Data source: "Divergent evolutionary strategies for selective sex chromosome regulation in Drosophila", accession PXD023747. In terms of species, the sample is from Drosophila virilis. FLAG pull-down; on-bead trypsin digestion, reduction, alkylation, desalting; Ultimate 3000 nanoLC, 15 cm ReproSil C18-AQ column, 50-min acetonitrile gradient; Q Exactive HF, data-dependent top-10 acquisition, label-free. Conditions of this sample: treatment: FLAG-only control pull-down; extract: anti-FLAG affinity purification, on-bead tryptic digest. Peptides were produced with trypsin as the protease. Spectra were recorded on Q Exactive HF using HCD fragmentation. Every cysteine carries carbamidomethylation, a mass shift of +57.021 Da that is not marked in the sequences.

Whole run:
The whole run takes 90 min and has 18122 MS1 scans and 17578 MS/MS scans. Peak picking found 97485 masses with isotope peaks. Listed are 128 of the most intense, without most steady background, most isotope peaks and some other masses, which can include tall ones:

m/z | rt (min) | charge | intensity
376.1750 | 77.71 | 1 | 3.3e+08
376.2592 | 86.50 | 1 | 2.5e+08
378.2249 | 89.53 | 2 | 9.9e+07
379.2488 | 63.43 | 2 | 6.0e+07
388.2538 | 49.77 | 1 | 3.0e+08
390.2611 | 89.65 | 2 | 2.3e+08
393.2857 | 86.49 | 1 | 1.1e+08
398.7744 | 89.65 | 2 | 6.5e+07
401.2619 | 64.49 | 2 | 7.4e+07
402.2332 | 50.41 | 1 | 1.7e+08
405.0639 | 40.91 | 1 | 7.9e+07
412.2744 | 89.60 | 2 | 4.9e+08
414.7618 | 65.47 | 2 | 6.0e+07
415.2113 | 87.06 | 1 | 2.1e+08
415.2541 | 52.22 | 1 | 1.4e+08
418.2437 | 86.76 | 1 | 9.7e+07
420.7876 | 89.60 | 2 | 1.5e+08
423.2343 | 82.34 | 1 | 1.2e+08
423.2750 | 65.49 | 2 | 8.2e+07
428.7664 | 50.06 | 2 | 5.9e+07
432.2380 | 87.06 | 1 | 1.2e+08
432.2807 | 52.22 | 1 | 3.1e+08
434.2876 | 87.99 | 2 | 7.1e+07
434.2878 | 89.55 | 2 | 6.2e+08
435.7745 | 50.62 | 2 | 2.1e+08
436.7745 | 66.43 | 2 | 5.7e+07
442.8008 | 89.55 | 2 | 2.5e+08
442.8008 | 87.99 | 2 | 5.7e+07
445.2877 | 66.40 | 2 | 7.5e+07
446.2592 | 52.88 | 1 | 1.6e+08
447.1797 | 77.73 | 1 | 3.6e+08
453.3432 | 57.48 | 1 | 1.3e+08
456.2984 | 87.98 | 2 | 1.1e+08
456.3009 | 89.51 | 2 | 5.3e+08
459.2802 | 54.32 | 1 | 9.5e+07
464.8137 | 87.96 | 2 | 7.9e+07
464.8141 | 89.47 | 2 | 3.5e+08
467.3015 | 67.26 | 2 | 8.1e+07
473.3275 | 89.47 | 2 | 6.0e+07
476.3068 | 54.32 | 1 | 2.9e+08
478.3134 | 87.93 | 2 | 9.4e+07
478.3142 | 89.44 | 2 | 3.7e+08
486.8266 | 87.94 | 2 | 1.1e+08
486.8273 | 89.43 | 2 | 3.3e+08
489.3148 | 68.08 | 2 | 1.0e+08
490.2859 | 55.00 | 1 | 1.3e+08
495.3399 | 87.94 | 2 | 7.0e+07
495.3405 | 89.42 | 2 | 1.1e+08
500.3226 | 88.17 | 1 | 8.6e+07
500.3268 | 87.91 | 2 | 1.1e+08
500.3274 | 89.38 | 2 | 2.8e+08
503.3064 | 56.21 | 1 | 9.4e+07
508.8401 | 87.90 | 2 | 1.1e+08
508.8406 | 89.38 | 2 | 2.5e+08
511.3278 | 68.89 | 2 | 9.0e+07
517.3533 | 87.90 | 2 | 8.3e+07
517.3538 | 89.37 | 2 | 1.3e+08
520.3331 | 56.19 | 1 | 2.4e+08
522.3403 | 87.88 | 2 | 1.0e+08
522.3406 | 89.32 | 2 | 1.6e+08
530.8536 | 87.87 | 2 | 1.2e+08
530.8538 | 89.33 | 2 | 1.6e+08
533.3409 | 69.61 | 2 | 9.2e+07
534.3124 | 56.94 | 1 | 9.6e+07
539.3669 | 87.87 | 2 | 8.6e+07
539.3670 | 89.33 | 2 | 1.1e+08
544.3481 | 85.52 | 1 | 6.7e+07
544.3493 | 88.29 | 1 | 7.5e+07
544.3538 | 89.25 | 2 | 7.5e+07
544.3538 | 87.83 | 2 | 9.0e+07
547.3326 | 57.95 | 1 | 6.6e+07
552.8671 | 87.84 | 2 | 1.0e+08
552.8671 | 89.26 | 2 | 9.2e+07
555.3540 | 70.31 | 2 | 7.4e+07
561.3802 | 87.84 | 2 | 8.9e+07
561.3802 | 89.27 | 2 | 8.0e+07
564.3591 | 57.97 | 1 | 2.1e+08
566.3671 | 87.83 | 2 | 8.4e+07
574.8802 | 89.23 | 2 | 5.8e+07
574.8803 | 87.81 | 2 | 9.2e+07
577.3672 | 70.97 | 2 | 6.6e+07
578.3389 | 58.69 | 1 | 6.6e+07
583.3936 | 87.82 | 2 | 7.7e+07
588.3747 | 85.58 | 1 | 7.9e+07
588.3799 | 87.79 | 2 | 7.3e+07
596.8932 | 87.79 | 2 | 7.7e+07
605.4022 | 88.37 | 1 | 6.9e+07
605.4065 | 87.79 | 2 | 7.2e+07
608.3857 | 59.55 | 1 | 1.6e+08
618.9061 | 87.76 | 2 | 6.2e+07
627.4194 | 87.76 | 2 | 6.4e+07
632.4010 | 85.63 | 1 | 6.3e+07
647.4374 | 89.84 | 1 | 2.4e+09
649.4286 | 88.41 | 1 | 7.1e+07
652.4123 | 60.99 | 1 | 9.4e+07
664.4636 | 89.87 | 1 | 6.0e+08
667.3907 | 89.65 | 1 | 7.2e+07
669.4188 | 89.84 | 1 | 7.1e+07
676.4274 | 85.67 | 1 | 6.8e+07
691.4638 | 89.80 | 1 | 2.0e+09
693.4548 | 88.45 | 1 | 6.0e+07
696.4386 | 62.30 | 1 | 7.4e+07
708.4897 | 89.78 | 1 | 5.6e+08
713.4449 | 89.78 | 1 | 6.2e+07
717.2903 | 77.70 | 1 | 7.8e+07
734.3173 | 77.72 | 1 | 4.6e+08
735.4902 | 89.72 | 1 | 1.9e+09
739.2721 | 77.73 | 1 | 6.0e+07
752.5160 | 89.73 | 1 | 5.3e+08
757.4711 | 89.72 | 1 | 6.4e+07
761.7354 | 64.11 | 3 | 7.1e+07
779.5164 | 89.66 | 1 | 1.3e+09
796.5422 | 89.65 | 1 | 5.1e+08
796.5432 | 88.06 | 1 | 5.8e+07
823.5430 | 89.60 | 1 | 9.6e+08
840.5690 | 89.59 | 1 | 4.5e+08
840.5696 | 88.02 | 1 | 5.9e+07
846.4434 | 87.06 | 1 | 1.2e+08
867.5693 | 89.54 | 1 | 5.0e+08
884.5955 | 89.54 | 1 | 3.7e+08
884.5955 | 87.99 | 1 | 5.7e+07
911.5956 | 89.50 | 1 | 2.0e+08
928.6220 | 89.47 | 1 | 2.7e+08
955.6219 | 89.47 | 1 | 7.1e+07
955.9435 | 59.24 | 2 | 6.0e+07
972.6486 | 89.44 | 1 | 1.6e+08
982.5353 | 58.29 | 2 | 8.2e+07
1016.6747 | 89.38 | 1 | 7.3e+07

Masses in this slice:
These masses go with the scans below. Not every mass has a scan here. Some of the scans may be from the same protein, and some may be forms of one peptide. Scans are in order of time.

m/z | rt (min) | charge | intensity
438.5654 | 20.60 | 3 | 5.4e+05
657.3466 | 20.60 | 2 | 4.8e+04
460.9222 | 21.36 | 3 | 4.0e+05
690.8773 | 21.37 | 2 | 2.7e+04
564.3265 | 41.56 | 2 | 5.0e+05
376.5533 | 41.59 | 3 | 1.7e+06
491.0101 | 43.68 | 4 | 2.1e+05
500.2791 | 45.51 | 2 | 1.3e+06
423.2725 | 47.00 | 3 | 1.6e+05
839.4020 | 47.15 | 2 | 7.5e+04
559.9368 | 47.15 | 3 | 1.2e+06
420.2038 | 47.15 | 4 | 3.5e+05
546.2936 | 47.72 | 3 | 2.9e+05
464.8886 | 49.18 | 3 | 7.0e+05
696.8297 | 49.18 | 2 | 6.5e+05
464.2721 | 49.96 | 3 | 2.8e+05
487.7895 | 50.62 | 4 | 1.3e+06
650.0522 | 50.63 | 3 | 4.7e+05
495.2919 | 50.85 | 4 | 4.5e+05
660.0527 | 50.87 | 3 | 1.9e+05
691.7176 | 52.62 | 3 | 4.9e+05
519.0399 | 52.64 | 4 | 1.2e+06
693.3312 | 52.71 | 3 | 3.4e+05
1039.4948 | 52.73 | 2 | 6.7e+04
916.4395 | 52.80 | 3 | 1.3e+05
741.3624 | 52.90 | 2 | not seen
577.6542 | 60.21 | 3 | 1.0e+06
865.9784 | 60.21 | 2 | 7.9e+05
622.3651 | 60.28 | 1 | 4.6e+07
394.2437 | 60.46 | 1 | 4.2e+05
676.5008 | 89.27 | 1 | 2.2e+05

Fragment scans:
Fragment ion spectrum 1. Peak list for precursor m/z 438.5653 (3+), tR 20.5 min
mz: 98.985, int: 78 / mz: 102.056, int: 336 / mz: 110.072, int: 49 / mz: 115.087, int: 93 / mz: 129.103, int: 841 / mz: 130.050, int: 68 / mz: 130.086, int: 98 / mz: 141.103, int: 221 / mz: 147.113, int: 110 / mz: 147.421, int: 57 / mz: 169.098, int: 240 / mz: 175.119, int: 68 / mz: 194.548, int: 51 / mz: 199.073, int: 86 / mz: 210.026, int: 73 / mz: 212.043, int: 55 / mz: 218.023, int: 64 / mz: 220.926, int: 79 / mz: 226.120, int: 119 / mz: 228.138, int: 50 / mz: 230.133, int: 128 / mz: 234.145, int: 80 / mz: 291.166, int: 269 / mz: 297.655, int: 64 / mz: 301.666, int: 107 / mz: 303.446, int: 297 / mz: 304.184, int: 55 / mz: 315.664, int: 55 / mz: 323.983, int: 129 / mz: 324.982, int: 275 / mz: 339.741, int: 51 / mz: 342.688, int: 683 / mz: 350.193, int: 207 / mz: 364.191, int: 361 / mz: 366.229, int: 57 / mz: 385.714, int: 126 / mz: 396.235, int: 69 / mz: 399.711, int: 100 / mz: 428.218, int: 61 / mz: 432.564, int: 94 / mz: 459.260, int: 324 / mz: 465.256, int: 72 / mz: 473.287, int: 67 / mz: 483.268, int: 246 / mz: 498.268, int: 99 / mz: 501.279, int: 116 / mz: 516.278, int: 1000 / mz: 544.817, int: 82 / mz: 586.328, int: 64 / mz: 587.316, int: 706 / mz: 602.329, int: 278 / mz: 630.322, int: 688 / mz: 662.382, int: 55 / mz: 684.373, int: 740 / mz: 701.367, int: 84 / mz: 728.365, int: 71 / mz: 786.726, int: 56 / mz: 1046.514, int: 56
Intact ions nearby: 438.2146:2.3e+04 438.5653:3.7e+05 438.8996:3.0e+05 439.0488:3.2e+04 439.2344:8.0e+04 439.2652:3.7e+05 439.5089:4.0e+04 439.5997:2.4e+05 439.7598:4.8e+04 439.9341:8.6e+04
Labelled peaks:
- 147.113: y1
- 234.145: y2
- 291.166: y3
- 459.260: y5
- 230.133: y5++
- 516.278: y6
- 587.316: y7
- 684.373: y8
- 342.688: y8++
- 501.279: b4
- 630.322: b5
- 315.664: b5++
- 364.191: b6++
- 399.711: b7++
- 428.218: b8++
- 129.103: y1-H2O
- 130.086: y1-NH3
- 498.268: y6-H2O
- 483.268: b4-H2O
- 473.287: a4
- 602.329: a5
- 432.564: precursor-H2O+++
- 141.103: int. PA-CO
- 169.098: int. PA
- 226.120: int. PAG
- 102.056: imm E
Candidates:
1. RKSEEPAGPAGSK (0.99)
From: Heterochromatin protein 1 (HP1A, P29227)

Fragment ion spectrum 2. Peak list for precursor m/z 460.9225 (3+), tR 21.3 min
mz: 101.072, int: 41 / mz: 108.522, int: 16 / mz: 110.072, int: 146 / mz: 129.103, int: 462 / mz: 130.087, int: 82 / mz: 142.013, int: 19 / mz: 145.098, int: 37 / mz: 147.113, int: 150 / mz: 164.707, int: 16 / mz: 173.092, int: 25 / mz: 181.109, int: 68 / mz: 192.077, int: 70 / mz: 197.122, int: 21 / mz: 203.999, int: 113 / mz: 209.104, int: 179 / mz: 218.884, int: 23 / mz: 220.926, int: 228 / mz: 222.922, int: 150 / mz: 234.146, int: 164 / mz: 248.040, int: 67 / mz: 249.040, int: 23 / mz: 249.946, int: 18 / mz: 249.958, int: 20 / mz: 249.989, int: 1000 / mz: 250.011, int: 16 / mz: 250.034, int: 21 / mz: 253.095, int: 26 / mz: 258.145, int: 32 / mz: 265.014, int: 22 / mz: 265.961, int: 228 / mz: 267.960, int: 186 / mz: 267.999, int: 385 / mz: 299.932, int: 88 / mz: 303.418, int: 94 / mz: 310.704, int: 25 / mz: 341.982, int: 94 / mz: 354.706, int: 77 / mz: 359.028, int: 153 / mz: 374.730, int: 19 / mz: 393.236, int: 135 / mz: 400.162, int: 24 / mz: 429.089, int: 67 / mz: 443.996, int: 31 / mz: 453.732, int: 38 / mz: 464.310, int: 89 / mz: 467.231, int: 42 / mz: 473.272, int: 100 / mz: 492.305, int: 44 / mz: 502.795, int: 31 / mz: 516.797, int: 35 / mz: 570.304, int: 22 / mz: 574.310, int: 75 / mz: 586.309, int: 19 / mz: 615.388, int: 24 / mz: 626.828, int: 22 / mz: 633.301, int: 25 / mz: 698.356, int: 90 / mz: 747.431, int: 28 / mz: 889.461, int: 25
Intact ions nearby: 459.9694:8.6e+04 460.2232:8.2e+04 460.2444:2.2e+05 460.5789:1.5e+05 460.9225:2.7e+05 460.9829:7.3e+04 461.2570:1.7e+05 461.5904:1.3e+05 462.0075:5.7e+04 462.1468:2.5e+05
Labelled peaks:
- 147.113: y1
- 234.146: y2
- 633.301: y5
- 889.461: y7
- 393.236: b3
- 197.122: b3++
- 492.305: b4
- 310.704: b5++
- 374.730: b6++
- 516.797: b8++
- 574.310: b9++
- 129.103: y1-H2O
- 130.087: y1-NH3
- 464.310: a4
- 101.072: imm Q
- 110.072: imm H
Candidates:
1. RVHVKQFHDSK (0.99)
From: 60S ribosomal protein L18a (Dvir\GJ20900, B4LQ31)

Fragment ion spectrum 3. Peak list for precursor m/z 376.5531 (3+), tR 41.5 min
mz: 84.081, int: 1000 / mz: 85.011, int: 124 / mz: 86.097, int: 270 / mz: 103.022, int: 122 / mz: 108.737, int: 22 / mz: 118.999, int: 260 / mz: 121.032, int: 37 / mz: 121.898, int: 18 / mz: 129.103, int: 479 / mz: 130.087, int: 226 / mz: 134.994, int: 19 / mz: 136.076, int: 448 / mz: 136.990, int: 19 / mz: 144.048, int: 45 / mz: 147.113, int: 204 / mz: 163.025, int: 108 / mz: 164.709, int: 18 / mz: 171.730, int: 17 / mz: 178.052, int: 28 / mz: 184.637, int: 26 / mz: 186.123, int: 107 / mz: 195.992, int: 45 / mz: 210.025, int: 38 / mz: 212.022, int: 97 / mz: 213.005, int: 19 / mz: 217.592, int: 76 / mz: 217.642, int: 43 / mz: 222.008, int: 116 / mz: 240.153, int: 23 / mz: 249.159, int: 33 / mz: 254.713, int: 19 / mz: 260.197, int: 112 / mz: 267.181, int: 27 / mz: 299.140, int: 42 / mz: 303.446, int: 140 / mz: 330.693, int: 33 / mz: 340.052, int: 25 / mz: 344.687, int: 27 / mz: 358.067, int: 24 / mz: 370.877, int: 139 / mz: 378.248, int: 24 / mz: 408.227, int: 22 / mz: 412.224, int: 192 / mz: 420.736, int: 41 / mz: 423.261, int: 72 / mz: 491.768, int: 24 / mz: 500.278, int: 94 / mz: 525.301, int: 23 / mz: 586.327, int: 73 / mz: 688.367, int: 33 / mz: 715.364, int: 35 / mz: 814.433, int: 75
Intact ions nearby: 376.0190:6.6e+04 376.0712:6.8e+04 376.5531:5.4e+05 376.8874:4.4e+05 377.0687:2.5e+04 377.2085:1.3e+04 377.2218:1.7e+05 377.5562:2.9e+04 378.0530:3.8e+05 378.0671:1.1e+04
Labelled peaks:
- 147.113: y1
- 260.197: y2
- 423.261: y3
- 586.327: y4
- 715.364: y5
- 814.433: y6
- 500.278: y8++
- 186.123: b2
- 129.103: y1-H2O
- 130.087: y1-NH3
- 491.768: y8-NH3++
- 525.301: b5-NH3
- 688.367: b6-NH3
- 344.687: b6-NH3++
- 370.877: precursor-NH3+++
- 84.081: imm K-NH3
- 86.097: imm L/I
- 136.076: imm Y
Candidates:
1. KGKVEYYLK (0.99)
From: Heterochromatin protein 1 (HP1A, P29227)

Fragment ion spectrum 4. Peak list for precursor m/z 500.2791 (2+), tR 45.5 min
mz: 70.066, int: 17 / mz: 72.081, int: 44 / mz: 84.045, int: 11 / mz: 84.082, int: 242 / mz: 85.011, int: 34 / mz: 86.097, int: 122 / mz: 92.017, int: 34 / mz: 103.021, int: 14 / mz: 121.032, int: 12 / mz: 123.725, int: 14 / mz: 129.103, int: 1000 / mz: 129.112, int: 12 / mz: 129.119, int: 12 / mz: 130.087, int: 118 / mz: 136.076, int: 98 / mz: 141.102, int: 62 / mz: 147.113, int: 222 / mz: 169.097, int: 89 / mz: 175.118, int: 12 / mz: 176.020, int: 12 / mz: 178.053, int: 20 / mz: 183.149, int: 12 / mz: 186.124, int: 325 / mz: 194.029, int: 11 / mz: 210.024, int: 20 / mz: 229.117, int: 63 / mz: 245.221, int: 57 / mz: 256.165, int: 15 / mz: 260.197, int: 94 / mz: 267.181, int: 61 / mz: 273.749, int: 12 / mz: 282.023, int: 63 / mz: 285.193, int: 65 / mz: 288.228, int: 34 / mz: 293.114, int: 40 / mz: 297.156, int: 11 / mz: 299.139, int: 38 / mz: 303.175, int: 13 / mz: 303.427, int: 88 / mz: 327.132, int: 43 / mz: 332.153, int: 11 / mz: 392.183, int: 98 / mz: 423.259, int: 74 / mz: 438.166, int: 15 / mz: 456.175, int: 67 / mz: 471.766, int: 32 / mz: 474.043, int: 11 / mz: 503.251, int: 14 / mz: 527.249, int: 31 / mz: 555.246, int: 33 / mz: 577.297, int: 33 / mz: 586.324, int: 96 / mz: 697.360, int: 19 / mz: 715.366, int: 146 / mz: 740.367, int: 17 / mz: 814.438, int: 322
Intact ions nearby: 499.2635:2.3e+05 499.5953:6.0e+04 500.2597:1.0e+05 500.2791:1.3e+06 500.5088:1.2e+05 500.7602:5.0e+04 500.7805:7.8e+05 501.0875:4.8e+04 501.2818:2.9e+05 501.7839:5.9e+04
Compared with scan 3, this peptide measures about 128.09 Da lighter. Recurring here: scan 3's y1, y2, y3, y4, y5 and y6.
Labelled peaks:
- 147.113: y1
- 260.197: y2
- 423.259: y3
- 586.324: y4
- 715.366: y5
- 814.438: y6
- 471.766: y7++
- 186.124: b2
- 285.193: b3
- 577.297: b5
- 740.367: b6
- 129.103: y1-H2O
- 130.087: y1-NH3
- 697.360: y5-H2O
- 169.097: b2-NH3
- 267.181: b3-H2O
- 229.117: int. VE
- 293.114: int. EY
- 299.139: int. YY-CO
- 327.132: int. YY
- 392.183: int. VEY
- 438.166: int. EYY-H2O
- 456.175: int. EYY
- 555.246: int. VEYY
- 72.081: imm V
- 84.045: imm E-H2O
- 84.082: imm K-NH3
- 86.097: imm L/I
- 136.076: imm Y
Candidates:
1. GKVEYYLK (0.99)
From: Heterochromatin protein 1 (HP1A, P29227)

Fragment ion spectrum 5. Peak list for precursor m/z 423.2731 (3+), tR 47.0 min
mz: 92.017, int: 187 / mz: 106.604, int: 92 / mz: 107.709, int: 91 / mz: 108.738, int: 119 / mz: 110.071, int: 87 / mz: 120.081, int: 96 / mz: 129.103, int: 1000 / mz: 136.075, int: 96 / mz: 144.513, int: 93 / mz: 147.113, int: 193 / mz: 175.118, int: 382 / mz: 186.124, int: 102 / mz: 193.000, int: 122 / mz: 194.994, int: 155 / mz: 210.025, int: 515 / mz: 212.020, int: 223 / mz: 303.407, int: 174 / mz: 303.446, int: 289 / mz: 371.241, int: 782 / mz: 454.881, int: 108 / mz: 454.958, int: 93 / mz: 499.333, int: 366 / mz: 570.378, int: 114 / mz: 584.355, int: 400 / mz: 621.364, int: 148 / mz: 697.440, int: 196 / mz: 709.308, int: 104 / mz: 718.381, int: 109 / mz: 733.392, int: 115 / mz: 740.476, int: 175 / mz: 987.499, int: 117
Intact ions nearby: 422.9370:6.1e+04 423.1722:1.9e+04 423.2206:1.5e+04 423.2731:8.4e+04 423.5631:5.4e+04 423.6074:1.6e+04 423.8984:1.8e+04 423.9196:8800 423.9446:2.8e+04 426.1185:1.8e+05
Labelled peaks:
- 175.118: y1
- 499.333: y4
- 570.378: y5
- 371.241: b3
- 186.124: b3++
- 584.355: b5
- 697.440: b6
Candidates:
1. TIRVNLAKPVR picked at isotope +1 (0.99)
From: Peptidyl-prolyl cis-trans isomerase E (Dvir\GJ20579, B4LM65)

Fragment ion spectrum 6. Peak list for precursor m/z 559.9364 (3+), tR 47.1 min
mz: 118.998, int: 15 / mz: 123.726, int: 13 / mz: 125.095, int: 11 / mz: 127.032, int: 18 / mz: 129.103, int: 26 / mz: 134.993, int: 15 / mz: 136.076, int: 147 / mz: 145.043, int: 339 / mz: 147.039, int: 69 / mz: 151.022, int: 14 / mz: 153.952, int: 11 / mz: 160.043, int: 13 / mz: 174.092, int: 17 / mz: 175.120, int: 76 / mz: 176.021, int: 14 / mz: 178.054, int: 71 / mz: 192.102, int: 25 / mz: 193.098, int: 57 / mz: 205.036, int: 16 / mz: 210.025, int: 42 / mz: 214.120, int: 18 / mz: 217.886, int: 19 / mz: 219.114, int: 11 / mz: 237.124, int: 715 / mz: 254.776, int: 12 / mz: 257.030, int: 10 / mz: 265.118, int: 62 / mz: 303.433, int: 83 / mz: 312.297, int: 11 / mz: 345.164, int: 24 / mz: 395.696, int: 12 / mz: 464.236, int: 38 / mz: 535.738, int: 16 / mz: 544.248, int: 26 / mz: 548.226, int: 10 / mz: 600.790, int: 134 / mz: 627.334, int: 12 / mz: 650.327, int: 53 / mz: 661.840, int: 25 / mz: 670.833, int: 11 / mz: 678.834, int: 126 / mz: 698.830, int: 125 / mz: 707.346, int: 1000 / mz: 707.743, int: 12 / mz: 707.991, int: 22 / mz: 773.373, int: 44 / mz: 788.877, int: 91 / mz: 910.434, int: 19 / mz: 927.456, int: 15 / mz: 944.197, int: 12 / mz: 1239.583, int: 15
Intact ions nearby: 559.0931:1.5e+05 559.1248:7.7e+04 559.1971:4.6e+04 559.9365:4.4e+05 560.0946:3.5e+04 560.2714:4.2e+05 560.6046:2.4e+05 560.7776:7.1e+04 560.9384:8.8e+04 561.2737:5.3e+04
Labelled peaks:
- 175.120: y1
- 927.456: y7
- 464.236: y7++
- 544.248: y8++
- 600.790: y9++
- 650.327: y10++
- 678.834: y11++
- 707.346: y12++
- 788.877: y13++
- 265.118: b2
- 773.373: y6-NH3
- 910.434: y7-NH3
- 535.738: y8-NH3++
- 698.830: y12-NH3++
- 237.124: a2
- 214.120: int. GGV
- 136.076: imm Y
Candidates:
1. TYGGVLCHGCLRER (0.99)
From: Large ribosomal subunit protein eL34 (Dvir\GJ23314, B4LYT3)

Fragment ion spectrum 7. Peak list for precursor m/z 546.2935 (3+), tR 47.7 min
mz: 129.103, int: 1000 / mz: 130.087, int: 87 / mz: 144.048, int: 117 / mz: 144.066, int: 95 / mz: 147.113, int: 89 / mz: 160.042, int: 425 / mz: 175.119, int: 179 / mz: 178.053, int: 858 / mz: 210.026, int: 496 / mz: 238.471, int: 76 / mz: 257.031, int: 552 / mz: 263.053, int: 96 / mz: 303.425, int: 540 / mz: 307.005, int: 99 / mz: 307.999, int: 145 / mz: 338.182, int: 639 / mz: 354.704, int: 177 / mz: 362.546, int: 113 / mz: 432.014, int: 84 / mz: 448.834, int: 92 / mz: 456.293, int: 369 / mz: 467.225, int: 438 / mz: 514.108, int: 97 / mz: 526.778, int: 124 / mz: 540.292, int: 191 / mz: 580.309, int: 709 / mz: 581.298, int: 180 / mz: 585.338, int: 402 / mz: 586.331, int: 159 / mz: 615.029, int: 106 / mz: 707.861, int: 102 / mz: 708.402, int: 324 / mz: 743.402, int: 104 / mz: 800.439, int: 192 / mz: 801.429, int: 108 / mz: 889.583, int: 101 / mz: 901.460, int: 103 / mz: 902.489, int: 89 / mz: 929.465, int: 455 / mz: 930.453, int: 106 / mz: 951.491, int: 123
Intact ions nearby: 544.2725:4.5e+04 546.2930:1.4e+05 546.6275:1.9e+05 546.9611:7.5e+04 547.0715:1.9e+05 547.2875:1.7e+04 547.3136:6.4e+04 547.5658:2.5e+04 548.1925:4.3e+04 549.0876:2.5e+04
Labelled peaks:
- 175.119: y1
- 338.182: y2
- 467.225: y3
- 580.309: y4
- 708.402: y5
- 354.704: y5++
- 951.491: y8
- 526.778: y9++
- 456.293: b4
- 585.338: b5
- 743.402: b7
- 800.439: b8
- 929.465: b9
- 540.292: precursor-H2O+++
Candidates:
1. RISVETGGEKIEYR (0.99)
From: rRNA 2'-O-methyltransferase fibrillarin (Dvir\GJ21690, B4LL69)

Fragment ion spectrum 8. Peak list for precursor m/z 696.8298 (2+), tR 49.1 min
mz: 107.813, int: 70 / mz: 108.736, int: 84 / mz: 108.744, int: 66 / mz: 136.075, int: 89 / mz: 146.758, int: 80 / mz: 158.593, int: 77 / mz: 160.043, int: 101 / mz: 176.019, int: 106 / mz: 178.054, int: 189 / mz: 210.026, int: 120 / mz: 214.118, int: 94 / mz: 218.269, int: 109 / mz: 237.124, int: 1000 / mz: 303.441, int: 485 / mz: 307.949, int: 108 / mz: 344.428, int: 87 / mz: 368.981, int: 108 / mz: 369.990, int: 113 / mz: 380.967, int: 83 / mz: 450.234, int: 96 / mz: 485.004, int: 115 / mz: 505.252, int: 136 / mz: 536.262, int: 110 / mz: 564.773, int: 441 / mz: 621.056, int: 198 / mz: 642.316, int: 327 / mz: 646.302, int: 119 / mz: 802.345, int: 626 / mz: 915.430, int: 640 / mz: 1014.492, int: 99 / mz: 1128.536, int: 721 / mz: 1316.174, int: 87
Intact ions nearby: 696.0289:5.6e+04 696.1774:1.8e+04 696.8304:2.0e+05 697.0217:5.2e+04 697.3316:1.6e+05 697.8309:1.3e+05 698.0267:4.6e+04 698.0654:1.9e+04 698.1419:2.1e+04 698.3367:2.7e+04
Compared with scan 6, the neutral mass is about 285.14 Da lighter. Moved by the same mass, divided by the ion's charge: scan 6's y7 to 642.316 (y5 here), y11++ to 536.262 (y9++ here), y12++ to 564.773 (y10++ here), y13++ to 646.302 (y11++ here).
Labelled peaks:
- 505.252: y4
- 642.316: y5
- 802.345: y6
- 915.430: y7
- 1014.492: y8
- 536.262: y9++
- 1128.536: y10
- 564.773: y10++
- 646.302: y11++
- 237.124: a2
- 214.118: int. GGV
- 136.075: imm Y
Candidates:
1. TYGGVLCHGCLR (0.99)
From: Large ribosomal subunit protein eL34 (Dvir\GJ23314, B4LYT3)

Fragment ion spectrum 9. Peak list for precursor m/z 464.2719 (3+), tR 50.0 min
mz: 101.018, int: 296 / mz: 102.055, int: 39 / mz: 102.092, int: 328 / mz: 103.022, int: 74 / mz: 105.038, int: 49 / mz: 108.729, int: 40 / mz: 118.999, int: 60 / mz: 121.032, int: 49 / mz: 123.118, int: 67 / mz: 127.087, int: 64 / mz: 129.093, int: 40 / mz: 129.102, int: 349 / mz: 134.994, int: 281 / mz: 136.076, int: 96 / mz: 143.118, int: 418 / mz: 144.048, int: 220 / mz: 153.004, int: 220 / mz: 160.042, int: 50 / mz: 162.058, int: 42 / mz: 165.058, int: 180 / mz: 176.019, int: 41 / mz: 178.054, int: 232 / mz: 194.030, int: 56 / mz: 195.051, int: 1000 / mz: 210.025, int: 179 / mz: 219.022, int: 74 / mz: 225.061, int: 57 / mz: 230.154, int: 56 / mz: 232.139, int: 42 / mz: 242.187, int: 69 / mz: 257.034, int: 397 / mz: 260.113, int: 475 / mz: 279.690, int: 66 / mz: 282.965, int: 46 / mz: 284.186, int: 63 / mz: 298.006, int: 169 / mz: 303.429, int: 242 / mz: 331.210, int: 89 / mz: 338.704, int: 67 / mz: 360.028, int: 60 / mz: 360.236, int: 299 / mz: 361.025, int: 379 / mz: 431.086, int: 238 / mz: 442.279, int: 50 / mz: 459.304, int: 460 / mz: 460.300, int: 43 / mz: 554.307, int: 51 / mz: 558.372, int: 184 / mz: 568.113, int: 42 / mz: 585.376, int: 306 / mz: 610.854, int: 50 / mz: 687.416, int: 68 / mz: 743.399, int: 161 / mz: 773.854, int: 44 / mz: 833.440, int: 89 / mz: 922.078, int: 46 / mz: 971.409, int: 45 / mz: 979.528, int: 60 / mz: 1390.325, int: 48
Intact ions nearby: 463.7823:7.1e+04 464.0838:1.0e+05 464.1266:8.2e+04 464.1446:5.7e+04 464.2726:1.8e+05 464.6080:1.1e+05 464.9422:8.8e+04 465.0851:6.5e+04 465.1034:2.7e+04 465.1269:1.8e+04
Labelled peaks:
- 360.236: y3
- 459.304: y4
- 230.154: y4++
- 558.372: y5
- 279.690: y5++
- 687.416: y6
- 979.528: y8
- 554.307: y9++
- 610.854: y10++
- 833.440: b7
- 129.102: y1-H2O
- 442.279: y4-NH3
- 143.118: a2
- 102.055: imm E
- 136.076: imm Y
Candidates:
1. GLLKEYEVVGRK (0.99)
From: 60S ribosomal protein L18a (Dvir\GJ20900, B4LQ31)

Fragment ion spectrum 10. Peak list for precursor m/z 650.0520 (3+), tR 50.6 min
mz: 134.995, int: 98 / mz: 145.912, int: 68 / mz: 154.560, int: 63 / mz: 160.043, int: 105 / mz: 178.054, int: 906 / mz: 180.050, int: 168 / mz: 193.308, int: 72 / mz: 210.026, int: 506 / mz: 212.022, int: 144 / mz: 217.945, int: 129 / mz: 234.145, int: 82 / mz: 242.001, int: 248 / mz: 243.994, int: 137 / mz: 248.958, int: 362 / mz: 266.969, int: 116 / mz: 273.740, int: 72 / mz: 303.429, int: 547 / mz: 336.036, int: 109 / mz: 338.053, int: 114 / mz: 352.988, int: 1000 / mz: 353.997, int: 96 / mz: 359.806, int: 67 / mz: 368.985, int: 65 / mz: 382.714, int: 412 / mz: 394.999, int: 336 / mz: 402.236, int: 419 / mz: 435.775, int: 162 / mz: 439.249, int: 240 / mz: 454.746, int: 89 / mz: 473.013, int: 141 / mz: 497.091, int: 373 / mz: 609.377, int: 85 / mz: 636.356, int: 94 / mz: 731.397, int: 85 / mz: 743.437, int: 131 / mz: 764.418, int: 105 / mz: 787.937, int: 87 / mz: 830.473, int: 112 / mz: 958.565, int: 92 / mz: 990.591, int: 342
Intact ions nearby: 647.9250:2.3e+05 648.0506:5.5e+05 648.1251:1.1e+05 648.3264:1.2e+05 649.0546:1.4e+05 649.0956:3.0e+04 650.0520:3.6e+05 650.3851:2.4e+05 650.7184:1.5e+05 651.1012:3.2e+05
Labelled peaks:
- 234.145: y2
- 402.236: y4
- 731.397: y7
- 830.473: y8
- 958.565: y9
- 636.356: b6
- 764.418: b7
- 382.714: b7++
- 439.249: b8++
- 990.591: b9
- 609.377: b11++
Candidates:
1. ARAHSIQIIKVESIPASK (0.90)
From: 60S ribosomal protein L18a (Dvir\GJ20900, B4LQ31)

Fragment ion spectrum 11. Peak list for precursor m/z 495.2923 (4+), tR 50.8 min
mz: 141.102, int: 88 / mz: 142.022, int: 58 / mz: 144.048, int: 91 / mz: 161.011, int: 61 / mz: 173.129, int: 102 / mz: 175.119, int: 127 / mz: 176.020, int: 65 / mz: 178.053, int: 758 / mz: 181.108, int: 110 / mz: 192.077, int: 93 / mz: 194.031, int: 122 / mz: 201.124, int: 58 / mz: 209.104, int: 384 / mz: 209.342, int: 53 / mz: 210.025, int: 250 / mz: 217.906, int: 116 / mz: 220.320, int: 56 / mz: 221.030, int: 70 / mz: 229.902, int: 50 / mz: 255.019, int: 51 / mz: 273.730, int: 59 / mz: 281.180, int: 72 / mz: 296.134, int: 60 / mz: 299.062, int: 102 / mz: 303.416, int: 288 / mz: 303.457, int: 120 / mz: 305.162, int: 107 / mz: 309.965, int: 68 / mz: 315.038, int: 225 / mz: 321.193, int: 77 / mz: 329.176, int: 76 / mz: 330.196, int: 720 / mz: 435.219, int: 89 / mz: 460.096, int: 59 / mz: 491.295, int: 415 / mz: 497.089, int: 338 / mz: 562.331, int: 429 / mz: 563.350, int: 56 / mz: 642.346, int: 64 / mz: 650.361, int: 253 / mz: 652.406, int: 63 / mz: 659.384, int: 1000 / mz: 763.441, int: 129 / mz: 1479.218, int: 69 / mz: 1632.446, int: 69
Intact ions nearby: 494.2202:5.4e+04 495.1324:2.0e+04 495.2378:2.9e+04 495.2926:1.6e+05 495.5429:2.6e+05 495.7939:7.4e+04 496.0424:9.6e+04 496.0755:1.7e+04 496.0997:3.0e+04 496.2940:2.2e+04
Labelled peaks:
- 175.119: y1
- 491.295: y4
- 562.331: y5
- 659.384: y6
- 330.196: y6++
- 209.104: b2
- 296.134: b3
- 650.361: b6
- 763.441: b7
- 321.193: y6-H2O++
- 181.108: a2
- 173.129: int. SI-CO
- 201.124: int. SI
Candidates:
1. AHSIQIIKVESIPASKTR (0.90)
From: 60S ribosomal protein L18a (Dvir\GJ20900, B4LQ31)

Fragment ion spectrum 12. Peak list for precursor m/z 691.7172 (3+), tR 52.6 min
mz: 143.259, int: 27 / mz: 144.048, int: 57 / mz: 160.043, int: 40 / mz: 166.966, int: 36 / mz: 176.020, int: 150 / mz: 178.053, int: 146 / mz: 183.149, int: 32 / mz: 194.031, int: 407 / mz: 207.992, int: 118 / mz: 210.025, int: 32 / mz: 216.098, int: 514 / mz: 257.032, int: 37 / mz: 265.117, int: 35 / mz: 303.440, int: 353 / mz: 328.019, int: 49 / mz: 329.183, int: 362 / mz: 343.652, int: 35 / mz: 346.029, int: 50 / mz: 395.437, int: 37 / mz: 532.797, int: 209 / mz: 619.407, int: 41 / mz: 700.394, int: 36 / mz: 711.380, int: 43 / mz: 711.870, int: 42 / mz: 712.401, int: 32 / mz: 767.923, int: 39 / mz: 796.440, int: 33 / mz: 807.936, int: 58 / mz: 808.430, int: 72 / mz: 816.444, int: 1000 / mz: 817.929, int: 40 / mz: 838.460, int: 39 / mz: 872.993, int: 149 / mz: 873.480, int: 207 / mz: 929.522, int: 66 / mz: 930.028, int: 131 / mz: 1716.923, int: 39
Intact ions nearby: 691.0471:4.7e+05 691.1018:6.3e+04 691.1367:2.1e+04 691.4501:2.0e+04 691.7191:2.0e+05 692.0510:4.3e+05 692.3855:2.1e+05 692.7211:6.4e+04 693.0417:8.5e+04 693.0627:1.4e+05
Labelled peaks:
- 700.394: y5
- 532.797: y8++
- 711.380: y11++
- 767.923: y12++
- 816.444: y13++
- 872.993: y14++
- 929.522: y15++
- 216.098: b2
- 329.183: b3
- 807.936: y13-NH3++
- 808.430: y13-NH3++ isotope
- 930.028: y15++ isotope
Candidates:
1. TNIIPIIEDARHPHKYR (0.90)
From: rRNA 2'-O-methyltransferase fibrillarin (Dvir\GJ21690, B4LL69)

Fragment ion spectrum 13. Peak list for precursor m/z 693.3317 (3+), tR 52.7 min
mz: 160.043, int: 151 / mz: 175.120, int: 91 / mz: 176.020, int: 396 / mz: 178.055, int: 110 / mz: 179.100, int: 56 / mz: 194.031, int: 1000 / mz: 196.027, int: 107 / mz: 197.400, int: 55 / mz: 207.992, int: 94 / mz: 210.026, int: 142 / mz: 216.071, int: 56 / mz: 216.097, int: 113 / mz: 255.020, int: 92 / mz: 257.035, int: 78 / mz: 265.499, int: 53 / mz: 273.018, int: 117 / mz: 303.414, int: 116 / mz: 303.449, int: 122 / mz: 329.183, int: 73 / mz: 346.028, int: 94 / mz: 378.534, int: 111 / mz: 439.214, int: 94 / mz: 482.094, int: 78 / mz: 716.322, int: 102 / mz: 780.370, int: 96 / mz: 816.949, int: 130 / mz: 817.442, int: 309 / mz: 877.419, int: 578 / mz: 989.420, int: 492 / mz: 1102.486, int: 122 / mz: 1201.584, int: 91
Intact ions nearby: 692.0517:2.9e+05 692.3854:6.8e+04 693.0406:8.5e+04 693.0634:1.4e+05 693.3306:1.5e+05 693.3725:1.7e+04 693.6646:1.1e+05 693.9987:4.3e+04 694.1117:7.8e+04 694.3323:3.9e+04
Labelled peaks:
- 175.120: y1
- 780.370: y8
- 877.419: y9
- 439.214: y9++
- 716.322: b6
- 989.420: b9
- 1201.584: b11
- 216.097: int. GGT
Candidates:
1. RVESEDTGDIVPAGGTGFDR (0.90)
From: Heterochromatin protein 1 (HP1A, P29227)

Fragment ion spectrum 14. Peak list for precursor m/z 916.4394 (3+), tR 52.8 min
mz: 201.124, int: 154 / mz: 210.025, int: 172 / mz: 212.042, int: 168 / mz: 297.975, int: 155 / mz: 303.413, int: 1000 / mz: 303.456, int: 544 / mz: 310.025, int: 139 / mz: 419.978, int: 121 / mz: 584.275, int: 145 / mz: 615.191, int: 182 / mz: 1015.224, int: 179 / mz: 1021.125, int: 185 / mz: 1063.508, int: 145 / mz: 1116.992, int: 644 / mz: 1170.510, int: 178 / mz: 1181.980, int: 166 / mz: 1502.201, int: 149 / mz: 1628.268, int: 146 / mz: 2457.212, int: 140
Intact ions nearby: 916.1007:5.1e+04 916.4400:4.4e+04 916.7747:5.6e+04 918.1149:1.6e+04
Labelled peaks:
- 584.275: y6
- 1170.510: y13
- 1116.992: y26++
- 201.124: b2
Candidates:
1. SLTVIPQHMGGGGGGGGLGGTAANDAGGHKD picked at isotope +1 (0.60)
From: East (Dvir\GJ14873, B4MES4), if the peptide is right

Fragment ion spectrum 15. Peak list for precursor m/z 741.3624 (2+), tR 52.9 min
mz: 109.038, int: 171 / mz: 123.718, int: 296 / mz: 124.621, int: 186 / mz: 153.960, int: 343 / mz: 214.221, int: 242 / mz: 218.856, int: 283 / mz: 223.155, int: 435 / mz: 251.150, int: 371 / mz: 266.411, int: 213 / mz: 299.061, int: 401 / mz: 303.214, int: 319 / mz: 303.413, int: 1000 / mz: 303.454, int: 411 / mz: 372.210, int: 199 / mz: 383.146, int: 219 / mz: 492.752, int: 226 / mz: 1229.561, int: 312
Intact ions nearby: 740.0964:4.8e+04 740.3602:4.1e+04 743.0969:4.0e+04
Labelled peaks:
- 303.214: y2
- 1229.561: y10
- 251.150: b2
- 223.155: a2
Candidates:
1. HLALDMYMSDKR picked at isotope +2 (0.55)
From: Large ribosomal subunit protein uL6 (Dvir\GJ13905, B4LV40), if the peptide is right

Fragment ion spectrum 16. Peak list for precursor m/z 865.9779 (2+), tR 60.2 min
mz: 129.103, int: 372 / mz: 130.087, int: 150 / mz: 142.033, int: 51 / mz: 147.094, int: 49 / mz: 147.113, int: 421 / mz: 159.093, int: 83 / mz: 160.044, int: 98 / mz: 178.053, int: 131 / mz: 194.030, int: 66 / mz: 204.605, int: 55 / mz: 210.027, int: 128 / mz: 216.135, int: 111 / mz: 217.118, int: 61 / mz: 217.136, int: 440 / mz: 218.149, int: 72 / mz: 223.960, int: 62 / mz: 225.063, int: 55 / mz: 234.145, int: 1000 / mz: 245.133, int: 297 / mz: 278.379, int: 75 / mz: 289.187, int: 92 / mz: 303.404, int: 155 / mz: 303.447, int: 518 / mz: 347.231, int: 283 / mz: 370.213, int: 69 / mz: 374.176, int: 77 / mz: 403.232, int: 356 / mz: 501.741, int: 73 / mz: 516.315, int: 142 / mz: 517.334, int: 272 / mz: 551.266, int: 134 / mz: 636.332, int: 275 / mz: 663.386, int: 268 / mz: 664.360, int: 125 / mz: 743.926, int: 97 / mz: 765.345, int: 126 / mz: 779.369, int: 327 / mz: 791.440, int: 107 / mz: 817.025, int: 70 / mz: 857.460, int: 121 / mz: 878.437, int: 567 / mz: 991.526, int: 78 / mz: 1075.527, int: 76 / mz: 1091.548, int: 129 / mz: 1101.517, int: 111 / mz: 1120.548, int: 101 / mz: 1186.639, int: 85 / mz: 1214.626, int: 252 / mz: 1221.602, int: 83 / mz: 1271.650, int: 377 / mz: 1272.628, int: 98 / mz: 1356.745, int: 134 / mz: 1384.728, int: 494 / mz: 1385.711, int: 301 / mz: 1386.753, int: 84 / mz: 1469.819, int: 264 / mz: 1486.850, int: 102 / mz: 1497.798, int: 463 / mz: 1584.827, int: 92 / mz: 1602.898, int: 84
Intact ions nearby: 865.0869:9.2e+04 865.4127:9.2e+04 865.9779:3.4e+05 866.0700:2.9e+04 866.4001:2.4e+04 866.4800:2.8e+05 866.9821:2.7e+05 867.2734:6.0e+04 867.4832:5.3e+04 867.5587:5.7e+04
Labelled peaks:
- 147.113: y1
- 234.145: y2
- 347.231: y3
- 517.334: y5
- 1486.850: y13
- 743.926: y13++
- 245.133: b2
- 374.176: b3
- 501.741: b8++
- 1101.517: b9
- 551.266: b9++
- 1214.626: b10
- 1271.650: b11
- 636.332: b11++
- 1384.728: b12
- 1497.798: b13
- 1584.827: b14
- 129.103: y1-H2O
- 130.087: y1-NH3
- 216.135: y2-H2O
- 217.118: y2-NH3
- 1469.819: y13-NH3
- 791.440: y14-H2O++
- 217.136: a2
- 857.460: precursor-NH3++
Candidates:
1. MLEEQSQRVLGLISK (0.99)
From: Exosome complex component 10 homolog (Dvir\GJ23053, B4M173)

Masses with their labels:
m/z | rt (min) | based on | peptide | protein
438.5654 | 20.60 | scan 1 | RKSEEPAGPAGSK | HP1A
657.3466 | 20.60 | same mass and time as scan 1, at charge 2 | RKSEEPAGPAGSK | HP1A
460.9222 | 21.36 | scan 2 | RVHVKQFHDSK | 60S ribosomal protein L18a (B4LQ31)
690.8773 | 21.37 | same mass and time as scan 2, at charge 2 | RVHVKQFHDSK | 60S ribosomal protein L18a (B4LQ31)
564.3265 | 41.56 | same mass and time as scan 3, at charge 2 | KGKVEYYLK | HP1A
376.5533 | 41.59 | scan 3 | KGKVEYYLK | HP1A
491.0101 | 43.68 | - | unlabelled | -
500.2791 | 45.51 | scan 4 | GKVEYYLK | HP1A
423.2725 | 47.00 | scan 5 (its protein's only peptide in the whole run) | TIRVNLAKPVR picked at isotope +1 | Peptidyl-prolyl cis-trans isomerase E (B4LM65) (rests on one peptide)
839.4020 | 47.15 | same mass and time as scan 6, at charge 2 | TYGGVLCHGCLRER | Large ribosomal subunit protein eL34 (B4LYT3)
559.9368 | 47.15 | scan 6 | TYGGVLCHGCLRER | Large ribosomal subunit protein eL34 (B4LYT3)
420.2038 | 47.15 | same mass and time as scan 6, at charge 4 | TYGGVLCHGCLRER | Large ribosomal subunit protein eL34 (B4LYT3)
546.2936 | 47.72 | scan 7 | RISVETGGEKIEYR | rRNA 2'-O-methyltransferase fibrillarin (B4LL69)
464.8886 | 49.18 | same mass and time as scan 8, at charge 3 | TYGGVLCHGCLR | Large ribosomal subunit protein eL34 (B4LYT3)
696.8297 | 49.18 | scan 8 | TYGGVLCHGCLR | Large ribosomal subunit protein eL34 (B4LYT3)
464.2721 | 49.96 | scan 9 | GLLKEYEVVGRK | 60S ribosomal protein L18a (B4LQ31)
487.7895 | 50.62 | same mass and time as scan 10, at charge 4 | ARAHSIQIIKVESIPASK | 60S ribosomal protein L18a (B4LQ31)
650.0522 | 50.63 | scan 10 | ARAHSIQIIKVESIPASK | 60S ribosomal protein L18a (B4LQ31)
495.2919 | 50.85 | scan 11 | AHSIQIIKVESIPASKTR | 60S ribosomal protein L18a (B4LQ31)
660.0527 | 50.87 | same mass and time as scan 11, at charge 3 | AHSIQIIKVESIPASKTR | 60S ribosomal protein L18a (B4LQ31)
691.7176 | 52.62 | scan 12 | TNIIPIIEDARHPHKYR | rRNA 2'-O-methyltransferase fibrillarin (B4LL69)
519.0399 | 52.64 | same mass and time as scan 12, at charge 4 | TNIIPIIEDARHPHKYR | rRNA 2'-O-methyltransferase fibrillarin (B4LL69)
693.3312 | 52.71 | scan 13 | RVESEDTGDIVPAGGTGFDR | HP1A
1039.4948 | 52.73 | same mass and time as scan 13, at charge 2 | RVESEDTGDIVPAGGTGFDR | HP1A
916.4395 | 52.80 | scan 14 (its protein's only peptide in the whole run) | SLTVIPQHMGGGGGGGGLGGTAANDAGGHKD picked at isotope +1 (uncertain) | East (B4MES4), if the peptide is right (rests on one peptide)
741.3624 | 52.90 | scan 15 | HLALDMYMSDKR picked at isotope +2 (uncertain) | Large ribosomal subunit protein uL6 (B4LV40), if the peptide is right
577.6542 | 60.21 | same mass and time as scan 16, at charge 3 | MLEEQSQRVLGLISK | Exosome complex component 10 homolog (B4M173)
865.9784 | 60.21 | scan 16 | MLEEQSQRVLGLISK | Exosome complex component 10 homolog (B4M173)
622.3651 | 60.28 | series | probably a PEG-type polymer or detergent, one of a series 44.026 Da apart in neutral mass | -
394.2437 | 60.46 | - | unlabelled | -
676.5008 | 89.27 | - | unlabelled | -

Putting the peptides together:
- Scans 1, 3, 4 and 13: 4 peptides of Heterochromatin protein 1 (HP1A, P29227). These scans cover residues 36-44, 118-130 and 133-152 of its 213 residues.
- Scans 2, 9, 10 and 11: 4 peptides of 60S ribosomal protein L18a (Dvir\GJ20900, B4LQ31). These scans cover residues 5-16 and 119-149 of its 177 residues.
- Scans 6 and 8: 2 peptides of Large ribosomal subunit protein eL34 (Dvir\GJ23314, B4LYT3). These scans cover residues 75-88 of its 158 residues.
- Scans 7 and 12: 2 peptides of rRNA 2'-O-methyltransferase fibrillarin (Dvir\GJ21690, B4LL69). These scans cover residues 138-151 and 224-240 of its 335 residues.